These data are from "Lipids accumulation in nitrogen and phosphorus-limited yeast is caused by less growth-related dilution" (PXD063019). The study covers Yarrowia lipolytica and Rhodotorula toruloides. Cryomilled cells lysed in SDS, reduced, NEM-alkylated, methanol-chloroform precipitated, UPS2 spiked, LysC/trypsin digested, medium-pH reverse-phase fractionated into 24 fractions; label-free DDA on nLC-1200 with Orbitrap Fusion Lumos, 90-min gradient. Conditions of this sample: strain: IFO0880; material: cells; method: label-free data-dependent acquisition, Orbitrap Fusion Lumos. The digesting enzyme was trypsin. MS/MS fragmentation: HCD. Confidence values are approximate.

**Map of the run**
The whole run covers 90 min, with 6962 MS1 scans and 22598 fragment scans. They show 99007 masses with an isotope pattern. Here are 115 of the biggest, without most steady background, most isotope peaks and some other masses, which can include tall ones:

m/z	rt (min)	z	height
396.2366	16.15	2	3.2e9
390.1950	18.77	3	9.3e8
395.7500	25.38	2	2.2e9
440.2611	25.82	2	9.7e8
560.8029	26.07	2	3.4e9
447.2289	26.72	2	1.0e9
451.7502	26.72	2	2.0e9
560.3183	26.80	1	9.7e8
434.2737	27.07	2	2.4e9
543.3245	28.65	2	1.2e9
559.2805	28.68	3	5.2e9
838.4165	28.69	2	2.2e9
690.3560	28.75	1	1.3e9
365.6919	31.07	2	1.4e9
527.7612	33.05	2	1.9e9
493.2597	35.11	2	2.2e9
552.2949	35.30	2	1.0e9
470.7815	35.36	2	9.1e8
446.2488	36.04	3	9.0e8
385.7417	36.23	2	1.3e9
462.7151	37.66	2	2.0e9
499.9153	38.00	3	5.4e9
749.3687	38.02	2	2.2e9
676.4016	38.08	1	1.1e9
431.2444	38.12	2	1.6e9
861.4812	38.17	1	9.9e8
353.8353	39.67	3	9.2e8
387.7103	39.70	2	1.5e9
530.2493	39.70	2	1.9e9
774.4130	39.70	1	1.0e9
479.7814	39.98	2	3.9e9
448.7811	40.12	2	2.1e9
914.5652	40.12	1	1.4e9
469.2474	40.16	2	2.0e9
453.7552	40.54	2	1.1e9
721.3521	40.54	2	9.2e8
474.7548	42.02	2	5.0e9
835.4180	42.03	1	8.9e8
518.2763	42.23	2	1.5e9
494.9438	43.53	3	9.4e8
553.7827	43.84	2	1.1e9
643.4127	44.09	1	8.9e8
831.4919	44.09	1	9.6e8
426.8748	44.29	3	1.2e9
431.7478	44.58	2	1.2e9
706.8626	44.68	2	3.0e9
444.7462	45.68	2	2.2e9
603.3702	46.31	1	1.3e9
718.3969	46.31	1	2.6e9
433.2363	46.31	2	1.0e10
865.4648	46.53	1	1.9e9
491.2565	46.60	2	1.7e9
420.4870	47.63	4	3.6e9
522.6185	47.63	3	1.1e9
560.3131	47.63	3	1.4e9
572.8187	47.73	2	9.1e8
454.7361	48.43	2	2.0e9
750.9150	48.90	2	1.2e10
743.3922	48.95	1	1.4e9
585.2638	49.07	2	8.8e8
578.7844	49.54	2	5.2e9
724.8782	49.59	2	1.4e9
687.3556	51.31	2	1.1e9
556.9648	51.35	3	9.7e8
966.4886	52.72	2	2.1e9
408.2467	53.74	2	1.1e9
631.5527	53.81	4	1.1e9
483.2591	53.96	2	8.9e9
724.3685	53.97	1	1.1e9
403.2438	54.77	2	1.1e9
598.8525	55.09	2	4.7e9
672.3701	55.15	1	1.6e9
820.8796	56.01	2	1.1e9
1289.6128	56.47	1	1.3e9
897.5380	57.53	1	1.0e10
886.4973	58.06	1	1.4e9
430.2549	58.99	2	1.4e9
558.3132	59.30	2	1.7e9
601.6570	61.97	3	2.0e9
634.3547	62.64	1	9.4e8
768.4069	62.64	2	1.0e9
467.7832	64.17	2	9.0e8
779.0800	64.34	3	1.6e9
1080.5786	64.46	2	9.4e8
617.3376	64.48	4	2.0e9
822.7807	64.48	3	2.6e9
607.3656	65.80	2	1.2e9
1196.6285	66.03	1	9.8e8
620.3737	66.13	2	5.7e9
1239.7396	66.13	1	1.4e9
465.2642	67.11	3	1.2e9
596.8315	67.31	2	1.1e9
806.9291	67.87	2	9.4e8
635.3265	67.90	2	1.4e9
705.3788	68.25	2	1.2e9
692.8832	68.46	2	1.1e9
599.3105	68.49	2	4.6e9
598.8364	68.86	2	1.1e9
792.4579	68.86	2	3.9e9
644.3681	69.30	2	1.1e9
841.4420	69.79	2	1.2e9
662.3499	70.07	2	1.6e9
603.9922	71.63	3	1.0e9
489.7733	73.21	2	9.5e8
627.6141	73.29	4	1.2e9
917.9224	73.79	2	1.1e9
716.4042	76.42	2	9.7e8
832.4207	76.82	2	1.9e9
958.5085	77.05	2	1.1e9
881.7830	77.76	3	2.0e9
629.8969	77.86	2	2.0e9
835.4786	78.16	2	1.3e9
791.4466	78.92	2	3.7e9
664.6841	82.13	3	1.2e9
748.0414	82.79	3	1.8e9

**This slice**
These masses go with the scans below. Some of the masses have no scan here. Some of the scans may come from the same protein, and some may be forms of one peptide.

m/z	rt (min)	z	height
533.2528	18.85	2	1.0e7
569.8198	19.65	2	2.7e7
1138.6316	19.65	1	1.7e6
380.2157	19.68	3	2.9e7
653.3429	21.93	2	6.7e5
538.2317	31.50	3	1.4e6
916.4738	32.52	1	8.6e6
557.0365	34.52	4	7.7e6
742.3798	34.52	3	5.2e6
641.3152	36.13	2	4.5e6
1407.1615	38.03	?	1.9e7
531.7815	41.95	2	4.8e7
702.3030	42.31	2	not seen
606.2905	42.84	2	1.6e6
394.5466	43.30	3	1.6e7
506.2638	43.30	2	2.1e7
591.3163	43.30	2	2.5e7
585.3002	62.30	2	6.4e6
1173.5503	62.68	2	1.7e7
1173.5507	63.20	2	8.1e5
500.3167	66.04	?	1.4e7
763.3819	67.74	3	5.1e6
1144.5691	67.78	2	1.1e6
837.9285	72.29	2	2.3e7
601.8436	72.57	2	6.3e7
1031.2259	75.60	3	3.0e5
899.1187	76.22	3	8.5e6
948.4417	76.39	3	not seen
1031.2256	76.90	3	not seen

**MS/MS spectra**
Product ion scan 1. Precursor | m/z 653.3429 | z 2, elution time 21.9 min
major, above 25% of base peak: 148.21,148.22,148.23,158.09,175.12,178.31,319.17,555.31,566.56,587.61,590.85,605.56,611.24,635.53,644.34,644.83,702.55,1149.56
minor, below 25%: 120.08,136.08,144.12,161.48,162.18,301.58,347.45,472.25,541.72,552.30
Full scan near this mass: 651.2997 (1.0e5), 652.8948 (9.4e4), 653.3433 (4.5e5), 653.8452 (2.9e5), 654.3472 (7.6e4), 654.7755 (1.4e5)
Marked peaks: no assignments
Hits: no confident match

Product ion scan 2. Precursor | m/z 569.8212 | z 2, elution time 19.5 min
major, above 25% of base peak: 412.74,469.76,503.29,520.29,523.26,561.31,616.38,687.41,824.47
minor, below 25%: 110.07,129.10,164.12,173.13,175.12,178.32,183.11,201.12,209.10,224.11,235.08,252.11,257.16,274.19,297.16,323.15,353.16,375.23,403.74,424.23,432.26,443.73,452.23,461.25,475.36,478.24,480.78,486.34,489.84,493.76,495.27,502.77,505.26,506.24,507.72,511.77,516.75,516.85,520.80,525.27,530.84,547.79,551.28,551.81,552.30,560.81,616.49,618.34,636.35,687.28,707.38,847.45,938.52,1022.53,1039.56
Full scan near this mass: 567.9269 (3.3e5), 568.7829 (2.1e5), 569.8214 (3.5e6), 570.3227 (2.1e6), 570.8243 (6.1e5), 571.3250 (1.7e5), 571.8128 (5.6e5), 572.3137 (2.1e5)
Marked peaks: {"110.07": "imm H", "173.13": "a2", "175.12": "y1", "183.11": "b2-H2O", "201.12": "b2", "209.10": "int. HA", "224.11": "int. NH-CO", "252.11": "int. NH", "257.16": "y2-NH3", "274.19": "y2", "297.16": "b3-H2O", "323.15": "int. NHA", "353.16": "int. TNH", "375.23": "y3", "403.74": "y8-H2O^2+", "412.74": "y8^2+", "424.23": "a4", "432.26": "y4", "452.23": "b4", "461.25": "y9-NH3^2+", "469.76": "y9^2+", "495.27": "a5", "503.29": "y5", "506.24": "b5-NH3", "511.77": "y10-NH3^2+", "520.29": "y10^2+", "523.26": "b5", "560.81": "precursor-H2O^2+", "561.31": "precursor-NH3^2+", "616.38": "y6", "618.34": "b6-H2O", "636.35": "b6", "687.41": "y7", "707.38": "b7", "824.47": "y8", "847.45": "b9-H2O", "938.52": "y9", "1022.53": "y10-NH3", "1039.56": "y10"}
Hits:
1. VTNHAIAGTVR | confident, 99%
Source protein: ADC synthase (FGENESH: predicted gene_7.14, A0A0K3CFQ4)

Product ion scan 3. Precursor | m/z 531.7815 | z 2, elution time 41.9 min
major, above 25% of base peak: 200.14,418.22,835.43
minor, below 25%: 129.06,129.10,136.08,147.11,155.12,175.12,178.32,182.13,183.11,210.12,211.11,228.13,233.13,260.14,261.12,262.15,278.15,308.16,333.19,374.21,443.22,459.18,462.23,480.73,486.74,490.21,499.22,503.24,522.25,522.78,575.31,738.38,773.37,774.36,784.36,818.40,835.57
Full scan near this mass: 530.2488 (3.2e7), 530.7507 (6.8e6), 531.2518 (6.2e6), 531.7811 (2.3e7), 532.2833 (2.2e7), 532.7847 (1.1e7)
Marked peaks: {"136.08": "imm Y", "175.12": "y1", "200.14": "a2", "210.12": "b2-H2O", "211.11": "b2-NH3", "228.13": "b2", "233.13": "int. PY-CO", "261.12": "int. PY", "262.15": "y2", "308.16": "b3-NH3", "333.19": "y3", "374.21": "int. PYL", "418.22": "y7^2+", "462.23": "y4", "503.24": "int. PYLE", "522.78": "precursor-H2O^2+", "575.31": "y5", "738.38": "y6", "818.40": "y7-NH3", "835.43": "y7"}
Hits:
1. QVPYLEASR | confident, 99%
Source protein: BY PROTMAP: gi|472586251|gb|EMS23779.1| Ras-related protein Rab-4B [Rhodosporidium toruloides NP11] gi|647397663|emb|CDR40890.1| RHTO0S05e08394g1_1 [Rhodosporidium toruloides] (FGENESH: predicted gene_12.204, A0A0K3CMH9)

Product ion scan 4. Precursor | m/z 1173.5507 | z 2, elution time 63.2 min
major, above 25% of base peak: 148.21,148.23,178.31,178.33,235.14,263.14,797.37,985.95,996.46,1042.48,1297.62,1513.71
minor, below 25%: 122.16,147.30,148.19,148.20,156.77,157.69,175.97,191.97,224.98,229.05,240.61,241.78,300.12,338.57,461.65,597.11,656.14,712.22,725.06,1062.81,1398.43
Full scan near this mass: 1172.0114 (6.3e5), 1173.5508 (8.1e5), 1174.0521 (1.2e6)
Marked peaks: {"235.14": "a2", "263.14": "b2", "300.12": "int. PDS", "797.37": "y7", "985.95": "y19^2+", "996.46": "y9", "1042.48": "y20^2+", "1297.62": "y12"}
Hits:
1. VYLPDSSASESTIQASYDDAVK | probable, 90%
Source protein: ADC synthase (FGENESH: predicted gene_7.14, A0A0K3CFQ4)

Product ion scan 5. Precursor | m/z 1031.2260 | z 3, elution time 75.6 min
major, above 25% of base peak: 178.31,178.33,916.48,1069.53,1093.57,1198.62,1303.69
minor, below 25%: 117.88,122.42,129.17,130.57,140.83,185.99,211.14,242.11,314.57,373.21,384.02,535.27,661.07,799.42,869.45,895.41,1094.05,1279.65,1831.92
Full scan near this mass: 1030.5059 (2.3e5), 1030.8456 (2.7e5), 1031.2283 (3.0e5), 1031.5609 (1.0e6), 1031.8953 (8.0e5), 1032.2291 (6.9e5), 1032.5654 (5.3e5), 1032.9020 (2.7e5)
Marked peaks: {"211.14": "int. PL", "373.21": "int. LSTA", "535.27": "y9^2+", "916.48": "y17^2+", "1069.53": "y9", "1093.57": "y20^2+", "1198.62": "y22^2+", "1279.65": "y11", "1303.69": "y24^2+", "1831.92": "y17"}
Hits:
1. LLSTAPLPLPEQPPVTSAPIPANEKPEER | possible, 60%
Source protein: ADC synthase (FGENESH: predicted gene_7.14, A0A0K3CFQ4), if the peptide is right

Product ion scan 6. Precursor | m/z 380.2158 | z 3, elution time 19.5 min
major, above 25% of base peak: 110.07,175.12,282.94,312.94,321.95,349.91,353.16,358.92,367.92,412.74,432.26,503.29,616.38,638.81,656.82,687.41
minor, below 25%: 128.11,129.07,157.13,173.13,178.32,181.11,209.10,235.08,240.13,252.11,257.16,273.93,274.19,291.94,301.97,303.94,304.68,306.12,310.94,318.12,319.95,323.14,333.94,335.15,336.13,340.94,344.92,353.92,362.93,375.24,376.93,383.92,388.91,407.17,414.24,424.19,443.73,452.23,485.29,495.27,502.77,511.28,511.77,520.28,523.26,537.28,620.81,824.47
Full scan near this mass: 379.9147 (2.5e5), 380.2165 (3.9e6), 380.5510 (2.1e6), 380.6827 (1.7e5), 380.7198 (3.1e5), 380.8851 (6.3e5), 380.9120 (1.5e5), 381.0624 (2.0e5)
Same neutral mass as scan 2, in a different charge state and at about the same time. The peaks in common include that scan's y3, y4, y5, y6, y7, y8, y8^2+ and y10^2+.
Marked peaks: {"110.07": "imm H", "129.07": "int. AG", "173.13": "a2", "175.12": "y1", "181.11": "int. HA-CO", "209.10": "int. HA", "252.11": "int. NH", "257.16": "y2-NH3", "274.19": "y2", "323.14": "int. NHA", "335.15": "int. TNH-H2O", "353.16": "int. TNH", "375.24": "y3", "412.74": "y8^2+", "414.24": "y4-H2O", "424.19": "int. TNHA", "432.26": "y4", "452.23": "b4", "485.29": "y5-H2O", "495.27": "a5", "503.29": "y5", "511.28": "y10-H2O^2+", "511.77": "y10-NH3^2+", "520.28": "y10^2+", "523.26": "b5", "616.38": "y6", "687.41": "y7", "824.47": "y8"}
Hits:
1. VTNHAIAGTVR | confident, 99%
Source protein: ADC synthase (FGENESH: predicted gene_7.14, A0A0K3CFQ4)

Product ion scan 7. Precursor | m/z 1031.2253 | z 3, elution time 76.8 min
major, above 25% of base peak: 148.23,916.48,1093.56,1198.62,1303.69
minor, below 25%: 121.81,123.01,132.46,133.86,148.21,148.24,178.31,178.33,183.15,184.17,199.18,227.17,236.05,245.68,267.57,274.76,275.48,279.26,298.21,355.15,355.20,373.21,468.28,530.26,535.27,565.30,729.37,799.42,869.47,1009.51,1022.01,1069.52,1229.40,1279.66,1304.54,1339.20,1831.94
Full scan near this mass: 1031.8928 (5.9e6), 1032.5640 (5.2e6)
Marked peaks: {"199.18": "a2", "227.17": "b2", "468.28": "b5-H2O", "530.26": "y4", "535.27": "y9^2+", "565.30": "int. PLPEQ", "916.48": "y17^2+", "1069.52": "y9", "1093.56": "y20^2+", "1198.62": "y22^2+", "1279.66": "y11", "1303.69": "y24^2+", "1339.20": "y25^2+", "1831.94": "y17"}
Hits:
1. LLSTAPLPLPEQPPVTSAPIPANEKPEER | probable, 90%
Source protein: ADC synthase (FGENESH: predicted gene_7.14, A0A0K3CFQ4)

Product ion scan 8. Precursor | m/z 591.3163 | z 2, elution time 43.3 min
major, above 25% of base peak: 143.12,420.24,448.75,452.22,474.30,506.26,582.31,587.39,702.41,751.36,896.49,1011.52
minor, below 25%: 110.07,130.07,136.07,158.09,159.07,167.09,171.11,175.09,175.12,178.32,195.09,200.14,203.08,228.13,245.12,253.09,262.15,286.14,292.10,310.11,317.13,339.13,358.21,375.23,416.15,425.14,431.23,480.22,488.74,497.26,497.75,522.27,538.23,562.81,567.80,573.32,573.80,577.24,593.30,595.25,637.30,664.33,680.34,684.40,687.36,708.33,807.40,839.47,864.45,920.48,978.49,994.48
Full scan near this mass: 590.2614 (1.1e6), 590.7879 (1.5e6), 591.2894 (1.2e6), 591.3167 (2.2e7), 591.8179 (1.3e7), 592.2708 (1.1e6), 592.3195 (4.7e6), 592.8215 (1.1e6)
Marked peaks: {"110.07": "imm H", "143.12": "a2", "158.09": "y1-NH3", "167.09": "int. GH-CO", "171.11": "b2", "175.12": "y1", "195.09": "int. GH", "245.12": "y2-NH3", "253.09": "int. HD", "262.15": "y2", "286.14": "b3", "310.11": "int. DGH", "358.21": "y3-NH3", "375.23": "y3", "420.24": "y7^2+", "425.14": "int. DGHD", "448.75": "y8^2+", "452.22": "a5", "474.30": "y4", "480.22": "b5", "497.26": "y9-H2O^2+", "497.75": "y9-NH3^2+", "506.26": "y9^2+", "562.81": "y10^2+", "577.24": "b6-H2O", "582.31": "precursor-H2O^2+", "587.39": "y5", "595.25": "b6", "684.40": "y6-H2O", "702.41": "y6", "708.33": "b7", "807.40": "b8", "839.47": "y7", "896.49": "y8", "920.48": "b9", "1011.52": "y9"}
Hits:
1. GLDGHDIVLSR | confident, 99%
Source protein: RHTO0S07e07074g1_1 (RHTO0S_07e07074g, A0A061B813)

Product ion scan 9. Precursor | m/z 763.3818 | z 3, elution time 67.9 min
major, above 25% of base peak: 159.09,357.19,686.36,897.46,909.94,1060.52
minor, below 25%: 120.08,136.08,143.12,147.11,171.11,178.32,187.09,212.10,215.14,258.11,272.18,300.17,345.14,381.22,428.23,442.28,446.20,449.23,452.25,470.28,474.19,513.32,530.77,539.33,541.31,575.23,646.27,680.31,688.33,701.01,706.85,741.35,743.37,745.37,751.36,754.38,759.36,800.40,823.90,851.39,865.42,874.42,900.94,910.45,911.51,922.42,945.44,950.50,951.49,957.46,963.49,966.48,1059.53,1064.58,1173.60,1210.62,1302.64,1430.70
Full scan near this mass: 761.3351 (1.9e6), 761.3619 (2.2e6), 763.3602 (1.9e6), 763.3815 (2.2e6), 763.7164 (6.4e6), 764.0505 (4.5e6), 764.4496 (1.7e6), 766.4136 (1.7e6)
Marked peaks: {"136.08": "imm Y", "143.12": "a2", "147.11": "y1", "159.09": "imm W", "171.11": "b2", "212.10": "int. PN", "258.11": "int. EQ", "272.18": "int. LW-CO", "300.17": "int. LW", "345.14": "int. SEQ", "357.19": "b3", "381.22": "y3", "442.28": "a4", "449.23": "y8^2+", "452.25": "y4", "470.28": "b4", "513.32": "a5", "530.77": "y9^2+", "541.31": "b5", "686.36": "y6", "706.85": "y12-H2O^2+", "800.40": "y7", "823.90": "y14^2+", "865.42": "y15-H2O^2+", "874.42": "y15^2+", "897.46": "y8", "900.94": "y16-H2O^2+", "909.94": "y16^2+", "957.46": "y17-H2O^2+", "966.48": "y17^2+", "1059.53": "y18^2+", "1060.52": "y9", "1173.60": "y10", "1210.62": "b11-H2O", "1302.64": "y11", "1430.70": "y12"}
Hits:
1. GLWLATSEQEIYPNPHAYAK | confident, 99%
Source protein: HECT-type E3 ubiquitin transferase (FGENESH: predicted gene_14.63, A0A0K3CPM7)

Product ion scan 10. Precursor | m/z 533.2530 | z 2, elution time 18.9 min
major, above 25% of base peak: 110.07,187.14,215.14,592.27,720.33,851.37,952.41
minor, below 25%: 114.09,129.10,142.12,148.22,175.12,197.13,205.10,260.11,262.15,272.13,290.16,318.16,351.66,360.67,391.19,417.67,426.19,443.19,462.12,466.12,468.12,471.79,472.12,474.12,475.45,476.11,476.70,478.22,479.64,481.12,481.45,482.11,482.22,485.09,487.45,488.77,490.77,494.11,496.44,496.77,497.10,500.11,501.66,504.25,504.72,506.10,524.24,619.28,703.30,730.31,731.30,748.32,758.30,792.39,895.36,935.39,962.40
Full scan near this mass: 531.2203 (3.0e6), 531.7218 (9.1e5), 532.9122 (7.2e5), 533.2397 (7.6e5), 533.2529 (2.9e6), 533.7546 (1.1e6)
Marked peaks: {"175.12": "y1", "187.14": "a2", "197.13": "b2-H2O", "215.14": "b2", "260.11": "int. MQ", "262.15": "y2", "351.66": "y6-H2O^2+", "360.67": "y6^2+", "391.19": "y3", "417.67": "y7-NH3^2+", "426.19": "y7^2+", "478.22": "y4", "592.27": "y5", "703.30": "y6-NH3", "720.33": "y6", "851.37": "y7", "935.39": "y8-NH3", "952.41": "y8"}
Hits:
1. LTMQNSESR | confident, 99%
Source protein: Transcription initiation factor IIF subunit beta (FGENESH: predicted gene_10.180, A0A0K3CLB1)

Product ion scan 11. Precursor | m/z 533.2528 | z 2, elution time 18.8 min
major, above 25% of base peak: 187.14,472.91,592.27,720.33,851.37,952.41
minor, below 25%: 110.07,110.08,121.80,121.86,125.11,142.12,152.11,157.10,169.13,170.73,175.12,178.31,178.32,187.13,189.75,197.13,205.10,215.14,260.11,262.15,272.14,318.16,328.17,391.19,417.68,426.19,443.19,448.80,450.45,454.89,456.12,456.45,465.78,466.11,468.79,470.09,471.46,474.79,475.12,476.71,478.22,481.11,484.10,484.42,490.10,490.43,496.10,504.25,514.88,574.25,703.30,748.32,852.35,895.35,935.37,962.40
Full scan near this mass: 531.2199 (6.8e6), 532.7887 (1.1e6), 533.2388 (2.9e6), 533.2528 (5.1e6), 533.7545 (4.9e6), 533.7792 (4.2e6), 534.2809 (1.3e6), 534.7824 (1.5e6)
Same precursor as scan 10 and at about the same time. The peaks in common include that scan's y2, y3, y4, y5, y6, y7, y7^2+ and y8.
Marked peaks: {"175.12": "y1", "187.14": "a2", "197.13": "b2-H2O", "215.14": "b2", "260.11": "int. MQ", "262.15": "y2", "328.17": "b3-H2O", "391.19": "y3", "417.68": "y7-NH3^2+", "426.19": "y7^2+", "476.71": "y8^2+", "478.22": "y4", "574.25": "y5-H2O", "592.27": "y5", "703.30": "y6-NH3", "720.33": "y6", "851.37": "y7", "952.41": "y8"}
Hits:
1. LTMQNSESR | confident, 99%
Source protein: Transcription initiation factor IIF subunit beta (FGENESH: predicted gene_10.180, A0A0K3CLB1)

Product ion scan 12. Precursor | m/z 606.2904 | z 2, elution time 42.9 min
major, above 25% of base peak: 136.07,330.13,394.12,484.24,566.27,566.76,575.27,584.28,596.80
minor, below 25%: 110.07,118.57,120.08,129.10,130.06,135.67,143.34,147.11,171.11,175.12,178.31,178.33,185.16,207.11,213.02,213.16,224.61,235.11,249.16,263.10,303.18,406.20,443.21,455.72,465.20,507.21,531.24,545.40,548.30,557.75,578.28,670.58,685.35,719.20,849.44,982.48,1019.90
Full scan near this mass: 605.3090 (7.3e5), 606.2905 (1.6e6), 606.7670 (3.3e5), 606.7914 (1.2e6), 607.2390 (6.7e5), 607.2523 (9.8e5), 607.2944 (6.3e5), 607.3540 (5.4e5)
Marked peaks: no assignments
Hits: unassigned

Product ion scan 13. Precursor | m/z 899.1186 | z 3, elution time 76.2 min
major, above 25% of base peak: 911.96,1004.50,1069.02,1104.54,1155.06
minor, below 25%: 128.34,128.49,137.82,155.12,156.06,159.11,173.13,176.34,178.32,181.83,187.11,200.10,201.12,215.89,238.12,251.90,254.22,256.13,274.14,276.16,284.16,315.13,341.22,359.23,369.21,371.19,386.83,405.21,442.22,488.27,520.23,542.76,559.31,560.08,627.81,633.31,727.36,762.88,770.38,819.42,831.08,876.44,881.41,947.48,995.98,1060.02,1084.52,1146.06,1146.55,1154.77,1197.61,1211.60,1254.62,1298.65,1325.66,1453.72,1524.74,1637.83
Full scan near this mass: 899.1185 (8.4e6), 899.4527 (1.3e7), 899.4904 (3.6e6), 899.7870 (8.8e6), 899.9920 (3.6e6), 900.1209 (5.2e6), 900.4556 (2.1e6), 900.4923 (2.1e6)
Marked peaks: {"159.11": "a2", "173.13": "int. SI-CO", "187.11": "b2", "200.10": "int. AQ", "201.12": "int. SI", "256.13": "b3-H2O", "274.14": "b3", "276.16": "y2", "315.13": "int. AEN", "369.21": "b4-H2O", "405.21": "y3", "488.27": "b5", "520.23": "y4", "542.76": "y8^2+", "559.31": "b6", "627.81": "y10^2+", "633.31": "y5", "727.36": "y12^2+", "762.88": "y13^2+", "770.38": "y6", "819.42": "y14^2+", "876.44": "y15^2+", "881.41": "y7-NH3", "911.96": "y16^2+", "947.48": "y17^2+", "995.98": "y18-NH3^2+", "1004.50": "y18^2+", "1060.02": "y19-H2O^2+", "1069.02": "y19^2+", "1084.52": "y8", "1104.54": "y20^2+", "1146.06": "b22^2+", "1146.55": "y21-NH3^2+", "1155.06": "y21^2+", "1197.61": "y9", "1211.60": "y22^2+", "1254.62": "y10", "1298.65": "y24^2+", "1325.66": "y11", "1453.72": "y12", "1524.74": "y13", "1637.83": "y14"}
Hits:
1. VSSITAENAANLAQAGIWQHLDETR | confident, 99%
Source protein: Ubiquinone biosynthesis monooxygenase COQ6, mitochondrial (COQ6, A0A2T0A611)

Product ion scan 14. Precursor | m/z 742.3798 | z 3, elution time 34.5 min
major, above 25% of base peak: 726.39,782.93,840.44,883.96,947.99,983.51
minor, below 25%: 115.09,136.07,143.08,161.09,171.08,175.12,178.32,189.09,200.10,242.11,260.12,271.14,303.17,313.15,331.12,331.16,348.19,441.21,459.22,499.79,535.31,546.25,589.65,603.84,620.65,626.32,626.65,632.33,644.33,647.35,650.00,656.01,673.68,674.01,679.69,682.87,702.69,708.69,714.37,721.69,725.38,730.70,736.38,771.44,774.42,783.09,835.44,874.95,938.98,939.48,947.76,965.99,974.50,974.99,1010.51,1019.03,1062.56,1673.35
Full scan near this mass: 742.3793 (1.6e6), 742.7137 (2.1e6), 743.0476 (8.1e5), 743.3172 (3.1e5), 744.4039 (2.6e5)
Marked peaks: {"115.09": "int. AA-CO", "143.08": "int. AA", "161.09": "a2", "171.08": "b2-H2O", "175.12": "y1", "189.09": "b2", "200.10": "int. AQ", "242.11": "b3-H2O", "260.12": "b3", "271.14": "int. AAQ", "303.17": "a4", "313.15": "b4-H2O", "331.16": "b4", "441.21": "b5-H2O", "459.22": "b5", "499.79": "y9^2+", "535.31": "y10^2+", "546.25": "b6", "603.84": "y11^2+", "647.35": "y12^2+", "656.01": "y19^3+", "679.69": "y20^3+", "682.87": "y13^2+", "708.69": "y21^3+", "726.39": "y14^2+", "736.38": "precursor-H2O^3+", "771.44": "y7", "774.42": "y15-NH3^2+", "782.93": "y15^2+", "840.44": "y16^2+", "874.95": "y17-H2O^2+", "883.96": "y17^2+", "938.98": "y18-H2O^2+", "939.48": "y18-NH3^2+", "947.99": "y18^2+", "974.50": "y19-H2O^2+", "974.99": "y19-NH3^2+", "983.51": "y19^2+", "1010.51": "y20-NH3^2+", "1019.03": "y20^2+"}
Hits:
1. TSAAQSDLSASHAARPTTPSLR | confident, 99%
Source protein: FGENESH: predicted gene_2.1 protein (FGENESH: predicted gene_2.1, A0A0K3CCS8)

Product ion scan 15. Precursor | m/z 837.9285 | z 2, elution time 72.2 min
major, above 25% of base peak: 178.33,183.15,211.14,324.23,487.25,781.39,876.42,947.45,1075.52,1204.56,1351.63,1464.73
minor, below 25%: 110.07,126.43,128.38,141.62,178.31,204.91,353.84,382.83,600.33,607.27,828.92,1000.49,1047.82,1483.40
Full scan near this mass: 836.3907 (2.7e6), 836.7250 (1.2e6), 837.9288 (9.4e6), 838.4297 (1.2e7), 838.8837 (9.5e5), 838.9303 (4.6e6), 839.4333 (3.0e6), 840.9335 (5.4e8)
Marked peaks: {"183.15": "a2", "211.14": "b2", "324.23": "b3", "487.25": "int. PLFE", "600.33": "b5", "781.39": "y15^2+", "828.92": "precursor-H2O^2+", "876.42": "y8", "947.45": "y9", "1000.49": "y10-H2O", "1075.52": "y11", "1204.56": "y12", "1351.63": "y13", "1464.73": "y14"}
Hits:
1. LPLFEGAATSEVGMPR | probable, 90%
Source protein: tRNA (guanine-N(7)-)-methyltransferase (FGENESH: predicted gene_13.225, A0A0K3CLJ5)

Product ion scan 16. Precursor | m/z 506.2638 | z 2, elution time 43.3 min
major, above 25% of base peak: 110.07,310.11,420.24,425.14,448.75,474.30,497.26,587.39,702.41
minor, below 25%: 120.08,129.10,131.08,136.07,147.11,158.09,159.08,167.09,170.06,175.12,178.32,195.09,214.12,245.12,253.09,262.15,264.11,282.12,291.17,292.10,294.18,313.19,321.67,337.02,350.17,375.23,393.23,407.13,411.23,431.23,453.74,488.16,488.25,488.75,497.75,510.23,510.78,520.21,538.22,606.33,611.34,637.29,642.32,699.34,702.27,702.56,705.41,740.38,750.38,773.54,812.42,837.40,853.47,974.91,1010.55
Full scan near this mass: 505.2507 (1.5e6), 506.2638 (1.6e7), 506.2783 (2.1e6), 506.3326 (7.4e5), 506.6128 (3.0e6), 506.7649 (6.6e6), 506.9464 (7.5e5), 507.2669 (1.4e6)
Compared with scan 8, this peptide measures about 170.10 Da lighter. The two peak together, so the shorter may have broken off the longer in the ion source. Recurring here: that scan's y1, y2, y3, y4, y5, y6, y7^2+ and y8^2+. Moved by the same mass: scan 8's b5 to 310.11 (b3 here), b6 to 425.14 (b4 here), b7 to 538.22 (b5 here), b8 to 637.29 (b6 here).
Marked peaks: {"110.07": "imm H", "158.09": "y1-NH3", "167.09": "int. GH-CO", "175.12": "y1", "195.09": "int. GH", "245.12": "y2-NH3", "253.09": "int. HD", "262.15": "y2", "282.12": "a3", "292.10": "b3-H2O", "310.11": "b3", "375.23": "y3", "407.13": "b4-H2O", "411.23": "y7-H2O^2+", "420.24": "y7^2+", "425.14": "b4", "448.75": "y8^2+", "474.30": "y4", "497.26": "precursor-H2O^2+", "497.75": "precursor-NH3^2+", "510.23": "a5", "520.21": "b5-H2O", "538.22": "b5", "587.39": "y5", "637.29": "b6", "702.41": "y6"}
Hits:
1. DGHDIVLSR | confident, 99%
Source protein: RHTO0S07e07074g1_1 (RHTO0S_07e07074g, A0A061B813)

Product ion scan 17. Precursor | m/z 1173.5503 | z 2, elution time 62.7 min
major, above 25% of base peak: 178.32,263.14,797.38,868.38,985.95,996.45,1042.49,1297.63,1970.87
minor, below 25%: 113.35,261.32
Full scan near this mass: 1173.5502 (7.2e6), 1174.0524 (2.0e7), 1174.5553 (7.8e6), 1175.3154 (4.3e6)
The same precursor as scan 4. Recurring here: scan 4's b2, y7, y9, y12, y19^2+ and y20^2+.
Marked peaks: {"263.14": "b2", "797.38": "y7", "985.95": "y19^2+", "996.45": "y9", "1042.49": "y20^2+", "1297.63": "y12", "1970.87": "y19"}
Hits:
1. VYLPDSSASESTIQASYDDAVK | possible, 60%
Source protein: ADC synthase (FGENESH: predicted gene_7.14, A0A0K3CFQ4), if the peptide is right

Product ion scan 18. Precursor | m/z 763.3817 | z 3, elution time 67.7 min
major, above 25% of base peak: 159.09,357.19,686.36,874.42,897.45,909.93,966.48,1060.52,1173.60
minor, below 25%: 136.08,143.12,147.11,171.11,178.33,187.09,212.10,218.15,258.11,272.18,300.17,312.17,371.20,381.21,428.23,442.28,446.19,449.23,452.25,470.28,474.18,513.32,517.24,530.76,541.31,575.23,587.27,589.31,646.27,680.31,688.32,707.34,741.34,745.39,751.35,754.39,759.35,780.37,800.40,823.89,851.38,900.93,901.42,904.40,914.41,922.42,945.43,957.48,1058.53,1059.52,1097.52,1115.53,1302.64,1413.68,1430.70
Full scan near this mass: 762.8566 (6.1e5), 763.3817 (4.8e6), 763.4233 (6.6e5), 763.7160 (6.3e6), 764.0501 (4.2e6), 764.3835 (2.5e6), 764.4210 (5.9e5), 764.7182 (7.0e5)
Same precursor as scan 9 and at about the same time. Recurring here: scan 9's y10, y11, y12, y14^2+, y15^2+, y16^2+, y17^2+ and y18^2+.
Marked peaks: {"136.08": "imm Y", "143.12": "a2", "147.11": "y1", "159.09": "imm W", "171.11": "b2", "212.10": "int. PN", "218.15": "y2", "258.11": "int. EQ", "272.18": "int. LW-CO", "300.17": "int. LW", "357.19": "b3", "381.21": "y3", "442.28": "a4", "449.23": "y8^2+", "452.25": "y4", "470.28": "b4", "474.18": "int. SEQE", "513.32": "a5", "530.76": "y9^2+", "541.31": "b5", "589.31": "y5", "680.31": "int. PNPHAY", "686.36": "y6", "707.34": "y12-NH3^2+", "780.37": "y13^2+", "800.40": "y7", "823.89": "y14^2+", "874.42": "y15^2+", "897.45": "y8", "900.93": "y16-H2O^2+", "901.42": "y16-NH3^2+", "909.93": "y16^2+", "957.48": "y17-H2O^2+", "966.48": "y17^2+", "1059.52": "y18^2+", "1060.52": "y9", "1097.52": "b10-H2O", "1115.53": "b10", "1173.60": "y10", "1302.64": "y11", "1413.68": "y12-NH3", "1430.70": "y12"}
Hits:
1. GLWLATSEQEIYPNPHAYAK | confident, 99%
Source protein: HECT-type E3 ubiquitin transferase (FGENESH: predicted gene_14.63, A0A0K3CPM7)

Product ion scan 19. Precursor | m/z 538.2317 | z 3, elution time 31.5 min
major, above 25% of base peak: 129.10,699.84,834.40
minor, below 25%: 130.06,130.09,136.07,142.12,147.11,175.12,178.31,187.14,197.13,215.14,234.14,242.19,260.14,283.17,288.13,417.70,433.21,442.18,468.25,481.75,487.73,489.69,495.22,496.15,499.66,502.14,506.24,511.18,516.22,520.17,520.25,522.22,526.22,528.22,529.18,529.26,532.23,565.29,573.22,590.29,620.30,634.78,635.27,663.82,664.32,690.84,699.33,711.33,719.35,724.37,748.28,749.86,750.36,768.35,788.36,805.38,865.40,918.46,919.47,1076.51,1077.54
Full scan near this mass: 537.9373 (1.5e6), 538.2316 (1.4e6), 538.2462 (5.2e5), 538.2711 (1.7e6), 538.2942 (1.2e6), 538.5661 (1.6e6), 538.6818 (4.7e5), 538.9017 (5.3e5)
Marked peaks: no assignments
Hits: unassigned

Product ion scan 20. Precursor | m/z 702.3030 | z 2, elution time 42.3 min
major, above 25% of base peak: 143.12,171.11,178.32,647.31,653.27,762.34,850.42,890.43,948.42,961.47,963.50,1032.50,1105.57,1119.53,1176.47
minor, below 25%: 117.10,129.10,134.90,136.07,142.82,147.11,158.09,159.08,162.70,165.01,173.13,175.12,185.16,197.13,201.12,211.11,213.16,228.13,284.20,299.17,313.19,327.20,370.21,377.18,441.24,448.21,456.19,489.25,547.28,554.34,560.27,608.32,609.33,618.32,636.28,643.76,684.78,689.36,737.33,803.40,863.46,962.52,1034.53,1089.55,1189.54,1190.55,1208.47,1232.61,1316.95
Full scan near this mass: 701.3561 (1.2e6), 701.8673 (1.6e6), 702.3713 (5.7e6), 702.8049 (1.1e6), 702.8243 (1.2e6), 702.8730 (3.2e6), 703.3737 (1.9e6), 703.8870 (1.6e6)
Marked peaks: {"158.09": "y1-NH3", "175.12": "y1", "211.11": "b2-NH3", "228.13": "b2", "456.19": "b3", "489.25": "y4", "560.27": "y5", "643.76": "y10-H2O^2+", "647.31": "y6", "762.34": "y7", "948.42": "y8", "1176.47": "y9"}
Hits:
1. VQC[+125.0477]WDSAGQER | confident, 99%
Source protein: BY PROTMAP: gi|472586251|gb|EMS23779.1| Ras-related protein Rab-4B [Rhodosporidium toruloides NP11] gi|647397663|emb|CDR40890.1| RHTO0S05e08394g1_1 [Rhodosporidium toruloides] (FGENESH: predicted gene_12.204, A0A0K3CMH9)

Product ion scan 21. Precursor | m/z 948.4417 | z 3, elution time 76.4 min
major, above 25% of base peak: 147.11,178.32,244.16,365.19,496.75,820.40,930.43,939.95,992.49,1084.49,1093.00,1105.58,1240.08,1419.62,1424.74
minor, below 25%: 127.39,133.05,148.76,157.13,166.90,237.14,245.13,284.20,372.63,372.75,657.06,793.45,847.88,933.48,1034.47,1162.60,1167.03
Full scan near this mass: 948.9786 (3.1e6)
Marked peaks: {"147.11": "y1", "237.14": "b2", "244.16": "y2", "365.19": "b4", "496.75": "b11^2+", "820.40": "y6", "933.48": "y7", "992.49": "b11", "1084.49": "y8", "1105.58": "b12", "1162.60": "b13", "1240.08": "y22^2+", "1419.62": "y11", "1424.74": "b15"}
Hits:
1. VHGAPPFTGGAIGYVGYDC[+47.9847]IHYFEPK | possible, 40%
Source protein: ADC synthase (FGENESH: predicted gene_7.14, A0A0K3CFQ4), if the peptide is right

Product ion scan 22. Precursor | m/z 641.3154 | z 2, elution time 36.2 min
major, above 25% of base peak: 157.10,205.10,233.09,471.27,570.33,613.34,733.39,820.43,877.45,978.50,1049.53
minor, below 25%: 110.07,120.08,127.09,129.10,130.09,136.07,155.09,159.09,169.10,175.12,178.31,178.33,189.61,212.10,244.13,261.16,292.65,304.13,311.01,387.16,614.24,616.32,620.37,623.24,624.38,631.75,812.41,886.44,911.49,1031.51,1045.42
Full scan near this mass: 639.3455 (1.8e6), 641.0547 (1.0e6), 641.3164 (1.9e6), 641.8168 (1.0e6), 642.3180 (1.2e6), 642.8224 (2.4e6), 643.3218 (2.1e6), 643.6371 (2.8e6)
Marked peaks: {"136.07": "imm Y", "175.12": "y1", "205.10": "a2", "233.09": "b2", "304.13": "b3", "387.16": "b4-H2O", "471.27": "y4", "570.33": "y5", "733.39": "y6", "820.43": "y7", "877.45": "y8", "978.50": "y9", "1049.53": "y10"}
Hits:
1. TMATGSYVPQAR | confident, 99%
Source protein: Nucleotide-diphospho-sugar transferase domain-containing protein (FGENESH: predicted gene_2.677, A0A0K3CAH5)

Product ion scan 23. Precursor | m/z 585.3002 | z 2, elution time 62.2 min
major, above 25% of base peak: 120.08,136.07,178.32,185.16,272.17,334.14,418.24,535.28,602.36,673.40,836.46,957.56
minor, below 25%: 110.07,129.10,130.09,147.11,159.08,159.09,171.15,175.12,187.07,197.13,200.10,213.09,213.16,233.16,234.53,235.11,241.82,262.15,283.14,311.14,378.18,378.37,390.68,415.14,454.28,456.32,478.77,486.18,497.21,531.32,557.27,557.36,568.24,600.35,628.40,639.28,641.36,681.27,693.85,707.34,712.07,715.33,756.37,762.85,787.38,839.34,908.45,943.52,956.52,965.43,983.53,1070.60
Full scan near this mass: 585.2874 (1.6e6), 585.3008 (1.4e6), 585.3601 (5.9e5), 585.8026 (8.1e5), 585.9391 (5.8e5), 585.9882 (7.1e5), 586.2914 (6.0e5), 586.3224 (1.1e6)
Marked peaks: {"120.08": "imm F", "136.07": "imm Y", "159.08": "a2", "175.12": "y1", "187.07": "b2", "235.11": "int. YA", "262.15": "y2", "283.14": "int. FY-CO", "311.14": "int. FY", "334.14": "b3", "418.24": "y4", "497.21": "b4", "531.32": "y5", "568.24": "b5", "602.36": "y6", "639.28": "b6", "673.40": "y7", "836.46": "y8", "908.45": "b9", "983.53": "y9"}
Hits:
1. ADFYAALGVSR | confident, 99%
Source protein: RHTO0S07e07074g1_1 (RHTO0S_07e07074g, A0A061B813)

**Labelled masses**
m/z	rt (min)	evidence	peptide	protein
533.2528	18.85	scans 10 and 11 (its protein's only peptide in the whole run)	LTMQNSESR	Transcription initiation factor IIF subunit beta (A0A0K3CLB1) (rests on one peptide)
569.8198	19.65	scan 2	VTNHAIAGTVR	ADC synthase (A0A0K3CFQ4)
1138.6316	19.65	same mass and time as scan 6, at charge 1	VTNHAIAGTVR	ADC synthase (A0A0K3CFQ4)
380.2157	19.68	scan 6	VTNHAIAGTVR	ADC synthase (A0A0K3CFQ4)
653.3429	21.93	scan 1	no label	-
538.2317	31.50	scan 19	no label	-
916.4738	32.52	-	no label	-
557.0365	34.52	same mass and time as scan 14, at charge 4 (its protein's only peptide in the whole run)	TSAAQSDLSASHAARPTTPSLR	FGENESH: predicted gene_2.1 protein (A0A0K3CCS8) (rests on one peptide)
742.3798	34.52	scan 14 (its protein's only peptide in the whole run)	TSAAQSDLSASHAARPTTPSLR	FGENESH: predicted gene_2.1 protein (A0A0K3CCS8) (rests on one peptide)
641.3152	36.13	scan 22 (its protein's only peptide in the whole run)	TMATGSYVPQAR	Nucleotide-diphospho-sugar transferase domain-containing protein (A0A0K3CAH5) (rests on one peptide)
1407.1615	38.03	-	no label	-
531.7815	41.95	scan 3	QVPYLEASR	BY PROTMAP: gi|472586251|gb|EMS23779.1| Ras-related protein Rab-4B [Rhodosporidium toruloides NP11] gi|647397663|emb|CDR40890.1| RHTO0S05e08394g1_1 [Rhodosporidium toruloides] (A0A0K3CMH9)
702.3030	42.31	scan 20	VQC[+125.0477]WDSAGQER	BY PROTMAP: gi|472586251|gb|EMS23779.1| Ras-related protein Rab-4B [Rhodosporidium toruloides NP11] gi|647397663|emb|CDR40890.1| RHTO0S05e08394g1_1 [Rhodosporidium toruloides] (A0A0K3CMH9)
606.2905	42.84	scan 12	no label	-
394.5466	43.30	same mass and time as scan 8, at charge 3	GLDGHDIVLSR	RHTO0S07e07074g1_1 (A0A061B813)
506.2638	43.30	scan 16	DGHDIVLSR	RHTO0S07e07074g1_1 (A0A061B813)
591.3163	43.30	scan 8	GLDGHDIVLSR	RHTO0S07e07074g1_1 (A0A061B813)
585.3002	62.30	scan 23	ADFYAALGVSR	RHTO0S07e07074g1_1 (A0A061B813)
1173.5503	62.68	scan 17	VYLPDSSASESTIQASYDDAVK (uncertain)	ADC synthase (A0A0K3CFQ4), if the peptide is right
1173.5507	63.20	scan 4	VYLPDSSASESTIQASYDDAVK	ADC synthase (A0A0K3CFQ4)
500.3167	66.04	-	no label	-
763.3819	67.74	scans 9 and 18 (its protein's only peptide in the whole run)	GLWLATSEQEIYPNPHAYAK	HECT-type E3 ubiquitin transferase (A0A0K3CPM7) (rests on one peptide)
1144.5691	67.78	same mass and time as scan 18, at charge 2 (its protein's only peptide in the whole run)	GLWLATSEQEIYPNPHAYAK	HECT-type E3 ubiquitin transferase (A0A0K3CPM7) (rests on one peptide)
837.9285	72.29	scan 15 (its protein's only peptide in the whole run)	LPLFEGAATSEVGMPR	tRNA (guanine-N(7)-)-methyltransferase (A0A0K3CLJ5) (rests on one peptide)
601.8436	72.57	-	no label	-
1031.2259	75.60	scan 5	LLSTAPLPLPEQPPVTSAPIPANEKPEER (uncertain)	ADC synthase (A0A0K3CFQ4), if the peptide is right
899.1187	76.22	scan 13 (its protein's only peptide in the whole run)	VSSITAENAANLAQAGIWQHLDETR	COQ6 (rests on one peptide)
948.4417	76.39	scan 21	VHGAPPFTGGAIGYVGYDC[+47.9847]IHYFEPK (only a guess)	ADC synthase (A0A0K3CFQ4), if the peptide is right
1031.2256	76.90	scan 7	LLSTAPLPLPEQPPVTSAPIPANEKPEER	ADC synthase (A0A0K3CFQ4)

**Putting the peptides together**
- Scans 2, 4, 6 and 7: 3 peptides of ADC synthase (FGENESH: predicted gene_7.14, A0A0K3CFQ4). These scans cover residues 180-201, 210-238 and 330-340 of its 531 residues. Scans 5, 17 and 21 may belong here too.
- Scans 3 and 20: 2 peptides of BY PROTMAP: gi|472586251|gb|EMS23779.1| Ras-related protein Rab-4B [Rhodosporidium toruloides NP11] gi|647397663|emb|CDR40890.1| RHTO0S05e08394g1_1 [Rhodosporidium toruloides] (FGENESH: predicted gene_12.204, A0A0K3CMH9). These scans cover residues 94-104 and 165-173 of its 253 residues.
- Scans 8, 16 and 23: 3 peptides of RHTO0S07e07074g1_1 (RHTO0S_07e07074g, A0A061B813). These scans cover residues 22-32 and 301-311 of its 378 residues.